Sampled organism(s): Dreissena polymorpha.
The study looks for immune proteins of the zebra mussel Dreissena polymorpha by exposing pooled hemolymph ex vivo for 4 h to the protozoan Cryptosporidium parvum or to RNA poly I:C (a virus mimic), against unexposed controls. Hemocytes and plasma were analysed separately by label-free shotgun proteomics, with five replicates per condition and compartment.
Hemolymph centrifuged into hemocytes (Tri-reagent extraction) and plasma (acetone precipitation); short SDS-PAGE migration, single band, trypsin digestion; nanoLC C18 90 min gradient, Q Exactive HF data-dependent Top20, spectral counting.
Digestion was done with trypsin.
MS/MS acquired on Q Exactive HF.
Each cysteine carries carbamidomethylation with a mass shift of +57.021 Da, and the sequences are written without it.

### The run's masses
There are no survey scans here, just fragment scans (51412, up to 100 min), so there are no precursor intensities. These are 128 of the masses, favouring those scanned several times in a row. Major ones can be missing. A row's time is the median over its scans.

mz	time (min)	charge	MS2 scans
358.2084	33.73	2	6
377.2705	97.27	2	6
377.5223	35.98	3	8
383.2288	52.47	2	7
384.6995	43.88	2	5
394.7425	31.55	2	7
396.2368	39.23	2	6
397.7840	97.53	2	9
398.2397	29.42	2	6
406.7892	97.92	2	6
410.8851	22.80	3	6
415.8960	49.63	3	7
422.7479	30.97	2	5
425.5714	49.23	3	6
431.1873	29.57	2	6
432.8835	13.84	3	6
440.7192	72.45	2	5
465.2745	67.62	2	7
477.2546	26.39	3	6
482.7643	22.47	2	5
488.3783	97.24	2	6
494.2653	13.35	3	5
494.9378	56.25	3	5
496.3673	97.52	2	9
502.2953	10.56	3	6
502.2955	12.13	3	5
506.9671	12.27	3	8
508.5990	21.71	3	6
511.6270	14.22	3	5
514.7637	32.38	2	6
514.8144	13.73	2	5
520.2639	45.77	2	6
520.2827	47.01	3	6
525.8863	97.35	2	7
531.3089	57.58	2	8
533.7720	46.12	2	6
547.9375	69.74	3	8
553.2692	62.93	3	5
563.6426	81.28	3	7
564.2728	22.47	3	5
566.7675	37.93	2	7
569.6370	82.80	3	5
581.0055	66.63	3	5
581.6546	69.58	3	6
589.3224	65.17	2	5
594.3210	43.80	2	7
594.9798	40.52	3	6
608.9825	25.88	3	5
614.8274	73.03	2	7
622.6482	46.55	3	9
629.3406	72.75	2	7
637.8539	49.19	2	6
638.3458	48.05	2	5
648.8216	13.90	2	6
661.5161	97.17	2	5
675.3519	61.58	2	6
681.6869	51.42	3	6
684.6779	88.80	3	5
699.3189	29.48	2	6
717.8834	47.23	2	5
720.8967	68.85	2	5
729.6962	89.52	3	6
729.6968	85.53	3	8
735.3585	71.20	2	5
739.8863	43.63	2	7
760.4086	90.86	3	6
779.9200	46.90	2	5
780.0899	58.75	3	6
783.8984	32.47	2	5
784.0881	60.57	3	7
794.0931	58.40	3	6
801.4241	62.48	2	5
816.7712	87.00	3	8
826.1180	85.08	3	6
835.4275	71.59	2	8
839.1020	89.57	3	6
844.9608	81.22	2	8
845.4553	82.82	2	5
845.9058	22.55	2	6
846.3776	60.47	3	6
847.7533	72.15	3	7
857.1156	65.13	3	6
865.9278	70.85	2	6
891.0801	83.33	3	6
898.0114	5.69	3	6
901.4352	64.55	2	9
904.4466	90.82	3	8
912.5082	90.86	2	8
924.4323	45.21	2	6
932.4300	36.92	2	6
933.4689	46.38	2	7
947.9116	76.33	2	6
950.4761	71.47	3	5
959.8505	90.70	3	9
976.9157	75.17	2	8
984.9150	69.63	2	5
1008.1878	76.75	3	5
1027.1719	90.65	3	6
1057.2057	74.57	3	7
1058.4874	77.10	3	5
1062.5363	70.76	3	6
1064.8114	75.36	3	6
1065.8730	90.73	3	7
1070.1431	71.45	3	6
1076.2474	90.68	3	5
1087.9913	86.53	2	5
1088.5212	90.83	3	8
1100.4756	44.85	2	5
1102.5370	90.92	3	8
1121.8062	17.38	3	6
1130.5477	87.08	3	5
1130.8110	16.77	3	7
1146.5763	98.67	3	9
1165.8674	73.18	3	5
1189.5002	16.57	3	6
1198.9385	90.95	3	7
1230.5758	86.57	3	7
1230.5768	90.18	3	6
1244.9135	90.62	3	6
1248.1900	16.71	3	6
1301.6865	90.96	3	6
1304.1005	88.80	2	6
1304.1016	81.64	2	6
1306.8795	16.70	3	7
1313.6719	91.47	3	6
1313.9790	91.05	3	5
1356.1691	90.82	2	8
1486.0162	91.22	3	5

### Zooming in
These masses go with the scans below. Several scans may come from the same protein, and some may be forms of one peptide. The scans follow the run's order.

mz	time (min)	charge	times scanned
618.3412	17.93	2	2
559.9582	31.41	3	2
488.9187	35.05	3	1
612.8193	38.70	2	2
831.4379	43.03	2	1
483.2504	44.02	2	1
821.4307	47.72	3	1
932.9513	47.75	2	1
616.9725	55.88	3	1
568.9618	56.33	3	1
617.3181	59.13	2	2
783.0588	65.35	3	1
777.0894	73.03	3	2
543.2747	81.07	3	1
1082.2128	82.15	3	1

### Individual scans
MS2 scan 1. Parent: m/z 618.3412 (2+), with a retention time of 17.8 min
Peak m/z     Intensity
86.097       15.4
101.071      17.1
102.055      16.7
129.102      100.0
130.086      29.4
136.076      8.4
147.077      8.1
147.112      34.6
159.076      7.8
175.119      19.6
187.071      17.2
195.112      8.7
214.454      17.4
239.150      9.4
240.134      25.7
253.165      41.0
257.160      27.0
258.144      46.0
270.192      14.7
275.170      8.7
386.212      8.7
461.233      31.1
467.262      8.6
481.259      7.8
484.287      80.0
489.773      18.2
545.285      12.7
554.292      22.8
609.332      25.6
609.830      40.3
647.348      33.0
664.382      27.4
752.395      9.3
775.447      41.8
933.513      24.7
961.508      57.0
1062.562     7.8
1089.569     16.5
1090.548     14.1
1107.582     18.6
Possible identities:
  LRVDYKGEQK (99%)
From: Heat shock protein 70 (DPMN_076441, A0A9D3YM93)
Annotated peaks: [(86.097, "Imm-L/I"), (101.071, "Imm-Q"), (102.055, "Imm-E"), (129.102, "y1-H2O"), (130.086, "y1-NH3"), (136.076, "Imm-Y"), (147.112, "y1"), (159.076, "internal GE-CO"), (187.071, "internal GE"), (253.165, "b2-NH3"), (257.160, "y2-H2O"), (258.144, "y2-NH3"), (270.192, "b2"), (275.170, "y2"), (461.233, "y4"), (467.262, "b4-NH3"), (481.259, "b8^2"), (484.287, "b4"), (545.285, "b9^2"), (609.332, "parent-H2O^2"), (609.830, "parent-NH3^2"), (647.348, "b5"), (752.395, "y6"), (775.447, "b6"), (933.513, "a8"), (961.508, "b8"), (1089.569, "b9")]

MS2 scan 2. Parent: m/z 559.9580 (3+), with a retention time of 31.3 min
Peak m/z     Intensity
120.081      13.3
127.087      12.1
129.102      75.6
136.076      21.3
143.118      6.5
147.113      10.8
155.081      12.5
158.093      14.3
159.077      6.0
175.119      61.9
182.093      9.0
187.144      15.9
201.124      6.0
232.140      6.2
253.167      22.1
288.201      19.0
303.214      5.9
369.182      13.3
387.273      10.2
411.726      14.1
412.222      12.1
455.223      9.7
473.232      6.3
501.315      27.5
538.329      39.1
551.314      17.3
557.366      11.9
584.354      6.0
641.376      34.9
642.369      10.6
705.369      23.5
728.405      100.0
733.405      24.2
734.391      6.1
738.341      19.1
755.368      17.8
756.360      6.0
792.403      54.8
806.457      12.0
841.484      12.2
Possible identities:
  QATKDAGTISGM(ox)NVLR (90%)
From: Heat shock protein 70 (DPMN_076441, A0A9D3YM93)
Annotated peaks: [(158.093, "y1-NH3"), (175.119, "y1"), (182.093, "b2-H2O"), (288.201, "y2"), (387.273, "y3"), (412.222, "b4-NH3"), (501.315, "y4"), (584.354, "y5-CH4SO"), (641.376, "y6-CH4SO"), (705.369, "y6"), (728.405, "y7-CH4SO"), (755.368, "b8-H2O"), (756.360, "b8-NH3"), (792.403, "y7"), (841.484, "y8-CH4SO")]

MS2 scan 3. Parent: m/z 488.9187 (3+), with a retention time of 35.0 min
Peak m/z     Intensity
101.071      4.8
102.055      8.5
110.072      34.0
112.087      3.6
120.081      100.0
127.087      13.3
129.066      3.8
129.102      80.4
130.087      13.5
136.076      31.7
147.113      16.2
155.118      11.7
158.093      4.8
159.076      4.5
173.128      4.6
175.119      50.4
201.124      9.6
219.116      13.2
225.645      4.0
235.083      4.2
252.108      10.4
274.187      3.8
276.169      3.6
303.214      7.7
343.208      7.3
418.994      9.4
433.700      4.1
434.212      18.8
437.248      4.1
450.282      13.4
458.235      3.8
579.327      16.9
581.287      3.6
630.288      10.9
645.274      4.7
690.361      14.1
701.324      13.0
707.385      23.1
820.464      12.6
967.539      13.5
Possible identities:
  M(ox)VNHFIQEFKR (99%)
From: Heat shock protein 70 (DPMN_076441, A0A9D3YM93)
Annotated peaks: [(101.071, "Imm-Q"), (102.055, "Imm-E"), (110.072, "Imm-H"), (112.087, "Imm-R-NH3"), (120.081, "Imm-F"), (158.093, "y1-NH3"), (175.119, "y1"), (219.116, "a2"), (225.645, "y3^2"), (252.108, "internal NH"), (276.169, "internal FK"), (303.214, "y2"), (434.212, "b4-CH4SO"), (450.282, "y3"), (579.327, "y4"), (581.287, "b5-CH4SO"), (645.274, "b5"), (690.361, "y5-NH3"), (707.385, "y5"), (820.464, "y6"), (967.539, "y7")]

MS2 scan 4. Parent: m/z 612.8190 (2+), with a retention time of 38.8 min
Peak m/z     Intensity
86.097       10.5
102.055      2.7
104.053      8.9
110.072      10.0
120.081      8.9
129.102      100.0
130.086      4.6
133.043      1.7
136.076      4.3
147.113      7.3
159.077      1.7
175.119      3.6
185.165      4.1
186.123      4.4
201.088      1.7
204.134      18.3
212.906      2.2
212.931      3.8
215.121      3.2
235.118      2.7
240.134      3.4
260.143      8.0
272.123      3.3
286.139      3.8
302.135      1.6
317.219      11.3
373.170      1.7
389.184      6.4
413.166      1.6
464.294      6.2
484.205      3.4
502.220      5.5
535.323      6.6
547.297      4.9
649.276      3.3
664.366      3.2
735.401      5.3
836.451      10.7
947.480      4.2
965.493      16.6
Possible identities:
  MKETAEAFLGK (99%)
From: Heat shock protein 70 (DPMN_076441, A0A9D3YM93)
Annotated peaks: [(86.097, "Imm-L/I"), (102.055, "Imm-E"), (104.053, "Imm-M"), (120.081, "Imm-F"), (129.102, "y1-H2O"), (130.086, "y1-NH3"), (147.113, "y1"), (186.123, "y2-H2O"), (201.088, "internal AE"), (204.134, "y2"), (260.143, "b2"), (272.123, "internal AEA"), (302.135, "internal ETA"), (317.219, "y3"), (373.170, "internal TAEA"), (389.184, "b3"), (535.323, "y5"), (547.297, "y10^2"), (664.366, "y6"), (735.401, "y7"), (836.451, "y8"), (947.480, "y9-H2O"), (965.493, "y9")]

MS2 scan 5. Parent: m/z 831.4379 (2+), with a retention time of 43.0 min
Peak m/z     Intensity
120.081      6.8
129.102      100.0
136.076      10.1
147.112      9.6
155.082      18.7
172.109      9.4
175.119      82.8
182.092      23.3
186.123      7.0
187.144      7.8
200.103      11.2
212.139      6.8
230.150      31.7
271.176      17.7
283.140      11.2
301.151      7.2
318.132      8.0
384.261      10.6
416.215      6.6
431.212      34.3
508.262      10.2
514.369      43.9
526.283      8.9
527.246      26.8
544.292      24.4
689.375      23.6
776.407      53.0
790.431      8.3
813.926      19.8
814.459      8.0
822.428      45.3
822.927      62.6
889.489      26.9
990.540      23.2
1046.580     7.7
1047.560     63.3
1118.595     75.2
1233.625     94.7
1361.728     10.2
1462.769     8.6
Relative to scan 2, this peptide measures about 15.99 Da lighter. The peaks in common include that scan's y1. Moved by the same mass: that scan's y6 to 689.375, y7 to 776.407.
Possible identities:
  QATKDAGTISGMNVLR (99%)
From: Heat shock protein 70 (DPMN_076441, A0A9D3YM93)
Annotated peaks: [(172.109, "a2"), (175.119, "y1"), (182.092, "b2-H2O"), (200.103, "b2"), (212.139, "internal TK-H2O"), (230.150, "internal TK"), (271.176, "y2-NH3"), (283.140, "b3-H2O"), (301.151, "b3"), (416.215, "internal ATKD"), (527.246, "b5-NH3"), (689.375, "y6"), (776.407, "y7"), (822.428, "parent-H2O^2"), (822.927, "parent-NH3^2"), (889.489, "y8"), (990.540, "y9"), (1047.560, "y10"), (1118.595, "y11"), (1233.625, "y12"), (1361.728, "y13"), (1462.769, "y14")]

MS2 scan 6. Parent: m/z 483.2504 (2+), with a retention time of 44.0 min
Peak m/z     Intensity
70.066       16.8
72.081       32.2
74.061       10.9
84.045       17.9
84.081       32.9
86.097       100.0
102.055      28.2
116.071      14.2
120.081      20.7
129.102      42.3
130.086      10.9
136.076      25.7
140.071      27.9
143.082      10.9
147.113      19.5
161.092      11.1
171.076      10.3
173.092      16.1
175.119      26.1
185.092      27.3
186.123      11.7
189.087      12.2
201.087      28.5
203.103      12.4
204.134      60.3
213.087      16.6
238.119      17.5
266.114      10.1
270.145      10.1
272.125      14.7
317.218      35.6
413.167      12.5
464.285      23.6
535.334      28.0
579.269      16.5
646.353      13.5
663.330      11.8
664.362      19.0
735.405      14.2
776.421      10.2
Relative to scan 4, this peptide measures about 259.14 Da lighter. Shared peaks include scan 4's y1, y2, y3, y6 and y7.
Possible identities:
  ETAEAFLGK (99%)
From: Heat shock protein 70 (DPMN_076441, A0A9D3YM93)
Annotated peaks: [(74.061, "Imm-T"), (84.045, "Imm-E-H2O"), (84.081, "Imm-K-NH3"), (86.097, "Imm-L/I"), (102.055, "a1"), (120.081, "Imm-F"), (129.102, "y1-H2O"), (130.086, "y1-NH3"), (147.113, "y1"), (173.092, "internal TA"), (186.123, "y2-H2O"), (201.087, "internal AE"), (203.103, "a2"), (204.134, "y2"), (213.087, "b2-H2O"), (272.125, "internal AEA"), (317.218, "y3"), (413.167, "b4-H2O"), (464.285, "y4"), (646.353, "y6-H2O"), (664.362, "y6"), (735.405, "y7")]

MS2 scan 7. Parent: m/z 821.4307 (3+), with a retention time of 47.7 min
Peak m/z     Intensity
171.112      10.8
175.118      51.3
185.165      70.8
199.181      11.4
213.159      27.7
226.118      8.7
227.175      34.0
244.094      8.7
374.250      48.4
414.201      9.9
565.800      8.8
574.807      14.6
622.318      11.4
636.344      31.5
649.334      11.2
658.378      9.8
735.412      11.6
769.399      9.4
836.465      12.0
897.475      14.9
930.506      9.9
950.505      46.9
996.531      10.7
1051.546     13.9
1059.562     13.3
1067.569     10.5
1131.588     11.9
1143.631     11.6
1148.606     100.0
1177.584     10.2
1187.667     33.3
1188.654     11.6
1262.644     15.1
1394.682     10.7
Possible identities:
  LVGDAAKNQVAMNPTNTVFDAKR via the M+2 peak (99%)
From: Heat shock protein 70 (DPMN_076441, A0A9D3YM93)
Annotated peaks: [(171.112, "internal VA"), (175.118, "y1"), (185.165, "a2"), (213.159, "b2"), (244.094, "internal GDA"), (374.250, "y3"), (565.800, "y10-H2O^2"), (574.807, "y10^2"), (636.344, "y5"), (735.412, "y6"), (836.465, "y7"), (897.475, "b9"), (950.505, "y8"), (996.531, "b10"), (1051.546, "y9"), (1067.569, "b11"), (1131.588, "y10-NH3"), (1148.606, "y10"), (1262.644, "y11")]

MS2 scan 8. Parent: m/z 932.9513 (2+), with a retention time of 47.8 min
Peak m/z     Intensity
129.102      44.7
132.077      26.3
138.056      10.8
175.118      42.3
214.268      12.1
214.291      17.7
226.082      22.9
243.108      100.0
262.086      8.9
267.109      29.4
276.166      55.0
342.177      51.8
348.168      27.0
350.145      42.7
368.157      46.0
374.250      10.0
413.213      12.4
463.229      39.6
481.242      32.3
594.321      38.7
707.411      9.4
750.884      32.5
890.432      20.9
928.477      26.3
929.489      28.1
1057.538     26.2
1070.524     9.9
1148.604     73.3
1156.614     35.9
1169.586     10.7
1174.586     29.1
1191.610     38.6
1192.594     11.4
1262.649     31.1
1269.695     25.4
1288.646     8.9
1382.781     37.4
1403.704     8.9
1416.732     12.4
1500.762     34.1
Possible identities: no confident match

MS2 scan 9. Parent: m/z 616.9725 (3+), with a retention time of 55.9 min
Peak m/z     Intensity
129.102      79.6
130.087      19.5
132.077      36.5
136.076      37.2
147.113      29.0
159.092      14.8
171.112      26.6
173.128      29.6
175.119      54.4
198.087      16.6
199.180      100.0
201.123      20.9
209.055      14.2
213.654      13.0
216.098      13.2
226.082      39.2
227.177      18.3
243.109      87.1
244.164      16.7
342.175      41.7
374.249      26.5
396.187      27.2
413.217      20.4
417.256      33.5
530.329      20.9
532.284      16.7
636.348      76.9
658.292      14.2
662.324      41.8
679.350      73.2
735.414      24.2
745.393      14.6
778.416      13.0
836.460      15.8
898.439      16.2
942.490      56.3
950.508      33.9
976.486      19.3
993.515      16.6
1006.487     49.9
Possible identities:
  NQVAMNPTNTVFDAK(carb)R (90%)
From: Heat shock protein 70 (DPMN_076441, A0A9D3YM93)
Annotated peaks: [(175.119, "y1"), (226.082, "b2-NH3"), (243.109, "b2"), (342.175, "b3"), (396.187, "b4-NH3"), (413.217, "b4"), (417.256, "y3"), (532.284, "y4"), (658.292, "b6"), (662.324, "y5-NH3"), (679.350, "y5"), (778.416, "y6"), (976.486, "y8-NH3"), (993.515, "y8")]

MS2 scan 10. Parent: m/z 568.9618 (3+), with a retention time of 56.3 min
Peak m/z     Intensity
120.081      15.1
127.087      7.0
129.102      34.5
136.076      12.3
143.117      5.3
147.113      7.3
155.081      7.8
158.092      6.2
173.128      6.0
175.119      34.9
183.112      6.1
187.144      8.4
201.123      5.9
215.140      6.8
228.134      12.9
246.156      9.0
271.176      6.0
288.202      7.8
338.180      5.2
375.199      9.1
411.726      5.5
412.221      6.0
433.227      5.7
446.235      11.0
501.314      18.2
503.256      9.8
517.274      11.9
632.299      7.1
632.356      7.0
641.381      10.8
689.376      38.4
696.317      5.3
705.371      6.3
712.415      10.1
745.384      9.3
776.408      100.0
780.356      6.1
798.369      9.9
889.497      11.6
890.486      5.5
Possible identities:
  QATK(carb)DAGTISGMNVLR (35%)
  none of these (65%)
From: Heat shock protein 70 (DPMN_076441, A0A9D3YM93), if the peptide is right
Annotated peaks: [(158.092, "y1-NH3"), (173.128, "internal IS-CO"), (175.119, "y1"), (183.112, "internal IS-H2O"), (187.144, "internal TI-CO"), (201.123, "internal IS"), (215.140, "internal TI"), (271.176, "y2-NH3"), (288.202, "y2"), (501.314, "y4"), (632.356, "y5"), (689.376, "y6"), (776.408, "y7"), (798.369, "b8-H2O"), (889.497, "y8")]

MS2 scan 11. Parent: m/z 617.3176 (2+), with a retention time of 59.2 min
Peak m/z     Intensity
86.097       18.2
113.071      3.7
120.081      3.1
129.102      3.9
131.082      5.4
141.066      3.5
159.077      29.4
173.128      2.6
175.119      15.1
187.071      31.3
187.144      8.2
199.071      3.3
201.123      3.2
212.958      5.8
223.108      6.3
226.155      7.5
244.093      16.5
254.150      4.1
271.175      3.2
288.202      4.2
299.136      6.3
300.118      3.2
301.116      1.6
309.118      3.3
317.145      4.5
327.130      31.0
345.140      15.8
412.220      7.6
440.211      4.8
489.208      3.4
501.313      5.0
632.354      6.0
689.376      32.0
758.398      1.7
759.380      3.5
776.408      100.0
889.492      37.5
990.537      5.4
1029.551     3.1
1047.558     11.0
Compared with scan 5, this peptide measures about 428.24 Da lighter. Recurring here: scan 5's y1, y6, y7, y8, y9 and y10.
Possible identities:
  DAGTISGMNVLR (99%)
From: Heat shock protein 70 (DPMN_076441, A0A9D3YM93)
Annotated peaks: [(86.097, "Imm-L/I"), (159.077, "a2"), (173.128, "internal IS-CO"), (175.119, "y1"), (187.071, "b2"), (201.123, "internal IS"), (244.093, "b3"), (271.175, "y2-NH3"), (288.202, "y2"), (317.145, "a4"), (327.130, "b4-H2O"), (345.140, "b4"), (440.211, "b5-H2O"), (501.313, "y4"), (632.354, "y5"), (689.376, "y6"), (758.398, "y7-H2O"), (759.380, "y7-NH3"), (776.408, "y7"), (889.492, "y8"), (990.537, "y9"), (1029.551, "y10-H2O"), (1047.558, "y10")]

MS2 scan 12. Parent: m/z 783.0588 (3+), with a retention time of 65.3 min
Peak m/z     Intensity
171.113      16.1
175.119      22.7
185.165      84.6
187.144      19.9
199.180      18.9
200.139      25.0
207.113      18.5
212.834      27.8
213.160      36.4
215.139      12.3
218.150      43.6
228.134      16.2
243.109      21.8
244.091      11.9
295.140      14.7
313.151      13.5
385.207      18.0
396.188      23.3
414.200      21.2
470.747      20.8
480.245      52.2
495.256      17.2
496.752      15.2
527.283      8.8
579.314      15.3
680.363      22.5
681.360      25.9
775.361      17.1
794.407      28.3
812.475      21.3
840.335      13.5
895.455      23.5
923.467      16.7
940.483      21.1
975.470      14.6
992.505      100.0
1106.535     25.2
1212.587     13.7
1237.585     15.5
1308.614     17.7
Possible identities:
  LVGDAAK(carb)NQVAMNPTNTVFDAK (90%)
From: Heat shock protein 70 (DPMN_076441, A0A9D3YM93)
Annotated peaks: [(171.113, "internal VA"), (185.165, "a2"), (200.139, "y2-H2O"), (213.160, "b2"), (218.150, "y2"), (228.134, "internal QV"), (243.109, "internal NQ"), (244.091, "internal GDA"), (295.140, "internal NPT-H2O"), (313.151, "internal NPT"), (385.207, "b4"), (414.200, "internal PTNT"), (470.747, "b9^2"), (480.245, "y4"), (496.752, "y9^2"), (527.283, "b6"), (579.314, "y5"), (680.363, "y6"), (681.360, "b7-NH3"), (794.407, "y7"), (895.455, "y8"), (923.467, "b9-NH3"), (940.483, "b9"), (975.470, "y9-NH3"), (992.505, "y9"), (1106.535, "y10"), (1237.585, "y11"), (1308.614, "y12")]

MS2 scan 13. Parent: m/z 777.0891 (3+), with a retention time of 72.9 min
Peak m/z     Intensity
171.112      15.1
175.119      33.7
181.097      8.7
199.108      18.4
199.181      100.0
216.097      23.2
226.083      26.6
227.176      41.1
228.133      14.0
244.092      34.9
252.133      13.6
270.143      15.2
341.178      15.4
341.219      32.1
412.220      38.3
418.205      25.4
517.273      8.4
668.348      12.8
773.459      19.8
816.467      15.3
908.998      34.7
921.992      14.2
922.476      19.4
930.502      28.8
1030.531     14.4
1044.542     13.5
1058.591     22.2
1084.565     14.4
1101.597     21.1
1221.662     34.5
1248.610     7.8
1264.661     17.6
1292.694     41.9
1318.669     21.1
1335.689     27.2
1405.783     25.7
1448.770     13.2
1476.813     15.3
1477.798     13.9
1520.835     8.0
Possible identities:
  IINEPTAAAIAYGLDK(carb)KVGGER (35%)
  IINEPTAAAIAYGLDKK(carb)VGGER (30%)
  none of these (35%)
The doubt is over which residue is modified.
From: Heat shock protein 70 (DPMN_076441, A0A9D3YM93), if the peptide is right
Annotated peaks (best match): [(171.112, "internal GL"), (175.119, "y1"), (181.097, "y3^2"), (199.108, "internal PT"), (199.181, "a2"), (216.097, "internal NE-CO"), (226.083, "internal NE-H2O"), (227.176, "b2"), (228.133, "internal IN"), (244.092, "internal NE"), (252.133, "internal PTA-H2O"), (270.143, "internal PTA"), (341.219, "b3"), (412.220, "internal PTAAA"), (418.205, "y4"), (517.273, "y5"), (816.467, "y7"), (921.992, "y18-NH3^2"), (930.502, "y18^2"), (1084.565, "y10-NH3"), (1101.597, "y10"), (1264.661, "y11"), (1318.669, "y12-NH3"), (1335.689, "y12"), (1448.770, "y13")]

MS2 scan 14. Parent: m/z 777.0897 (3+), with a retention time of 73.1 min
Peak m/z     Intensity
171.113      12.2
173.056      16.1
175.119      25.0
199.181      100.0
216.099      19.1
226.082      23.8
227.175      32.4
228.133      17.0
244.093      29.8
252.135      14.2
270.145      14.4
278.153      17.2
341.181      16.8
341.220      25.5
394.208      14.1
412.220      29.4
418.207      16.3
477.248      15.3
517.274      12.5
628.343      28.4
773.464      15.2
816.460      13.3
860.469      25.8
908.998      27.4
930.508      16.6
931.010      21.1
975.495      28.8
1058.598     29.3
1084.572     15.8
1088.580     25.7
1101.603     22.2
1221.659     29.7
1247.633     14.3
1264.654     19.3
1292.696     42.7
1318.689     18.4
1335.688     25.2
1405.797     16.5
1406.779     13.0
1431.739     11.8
Possible identities: none found

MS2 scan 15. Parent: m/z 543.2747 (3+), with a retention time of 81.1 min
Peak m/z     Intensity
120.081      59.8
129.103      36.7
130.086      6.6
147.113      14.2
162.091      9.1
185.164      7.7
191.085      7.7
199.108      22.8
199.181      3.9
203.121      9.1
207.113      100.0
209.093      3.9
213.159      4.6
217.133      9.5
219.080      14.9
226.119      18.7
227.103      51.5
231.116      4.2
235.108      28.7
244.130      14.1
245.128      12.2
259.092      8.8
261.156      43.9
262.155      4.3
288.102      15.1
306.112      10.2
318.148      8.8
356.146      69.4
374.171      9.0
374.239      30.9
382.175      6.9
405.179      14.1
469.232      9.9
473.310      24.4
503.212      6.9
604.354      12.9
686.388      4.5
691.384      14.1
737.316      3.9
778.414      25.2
Possible identities:
  SFFPEEISSMVLNK (99%)
From: Heat shock protein 70 (DPMN_076441, A0A9D3YM93)
Annotated peaks: [(120.081, "Imm-F"), (129.103, "y1-H2O"), (130.086, "y1-NH3"), (147.113, "y1"), (185.164, "internal VL-CO"), (191.085, "internal SM-CO"), (199.108, "internal PE-CO"), (203.121, "internal MV-CO"), (207.113, "a2"), (209.093, "internal PE-H2O"), (213.159, "internal VL"), (217.133, "internal FP-CO"), (219.080, "internal SM"), (227.103, "internal PE"), (231.116, "internal MV"), (235.108, "b2"), (244.130, "y2-NH3"), (245.128, "internal FP"), (259.092, "internal EE"), (261.156, "y2"), (288.102, "internal SSM-H2O"), (306.112, "internal SSM"), (318.148, "internal SMV"), (356.146, "internal PEE"), (374.171, "internal FPE"), (374.239, "y3"), (382.175, "b3"), (405.179, "internal SSMV"), (469.232, "internal PEEI"), (473.310, "y4"), (503.212, "internal FPEE"), (604.354, "y5"), (691.384, "y6"), (737.316, "b6"), (778.414, "y7")]

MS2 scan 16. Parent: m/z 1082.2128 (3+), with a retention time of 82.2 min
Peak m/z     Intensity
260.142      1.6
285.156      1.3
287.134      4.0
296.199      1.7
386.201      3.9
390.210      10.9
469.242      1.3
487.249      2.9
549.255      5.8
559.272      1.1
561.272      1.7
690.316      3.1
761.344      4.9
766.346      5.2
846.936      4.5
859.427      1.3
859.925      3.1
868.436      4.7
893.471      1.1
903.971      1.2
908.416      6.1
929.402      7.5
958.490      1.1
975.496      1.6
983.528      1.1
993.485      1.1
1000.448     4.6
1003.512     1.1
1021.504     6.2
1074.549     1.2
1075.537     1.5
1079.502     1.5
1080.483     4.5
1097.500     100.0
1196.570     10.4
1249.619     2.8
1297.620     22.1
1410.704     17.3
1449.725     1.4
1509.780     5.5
Possible identities: no confident match

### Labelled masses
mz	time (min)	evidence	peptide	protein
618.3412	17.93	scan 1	LRVDYKGEQK	Heat shock protein 70 (A0A9D3YM93)
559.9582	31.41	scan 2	QATKDAGTISGM(ox)NVLR	Heat shock protein 70 (A0A9D3YM93)
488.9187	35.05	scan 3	M(ox)VNHFIQEFKR	Heat shock protein 70 (A0A9D3YM93)
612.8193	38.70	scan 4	MKETAEAFLGK	Heat shock protein 70 (A0A9D3YM93)
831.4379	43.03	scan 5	QATKDAGTISGMNVLR	Heat shock protein 70 (A0A9D3YM93)
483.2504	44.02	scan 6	ETAEAFLGK	Heat shock protein 70 (A0A9D3YM93)
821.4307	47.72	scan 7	LVGDAAKNQVAMNPTNTVFDAKR via the M+2 peak	Heat shock protein 70 (A0A9D3YM93)
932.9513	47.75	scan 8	unassigned	-
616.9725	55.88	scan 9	NQVAMNPTNTVFDAK(carb)R	Heat shock protein 70 (A0A9D3YM93)
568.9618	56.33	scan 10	QATK(carb)DAGTISGMNVLR (only a guess)	Heat shock protein 70 (A0A9D3YM93), if the peptide is right
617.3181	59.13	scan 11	DAGTISGMNVLR	Heat shock protein 70 (A0A9D3YM93)
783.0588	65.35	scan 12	LVGDAAK(carb)NQVAMNPTNTVFDAK	Heat shock protein 70 (A0A9D3YM93)
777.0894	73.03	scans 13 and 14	IINEPTAAAIAYGLDK(carb)KVGGER (only a guess)	Heat shock protein 70 (A0A9D3YM93), if the peptide is right
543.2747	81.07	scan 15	SFFPEEISSMVLNK	Heat shock protein 70 (A0A9D3YM93)
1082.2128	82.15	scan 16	unassigned	-

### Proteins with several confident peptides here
- Scans 1, 2, 3, 4, 5, 6, 7, 9, 11, 12 and 15: 10 peptides of Heat shock protein 70 (DPMN_076441, A0A9D3YM93). These scans cover residues 50-72, 103-137, 156-171 and 237-247 of its 445 residues. Scans 10 and 13 may belong here too.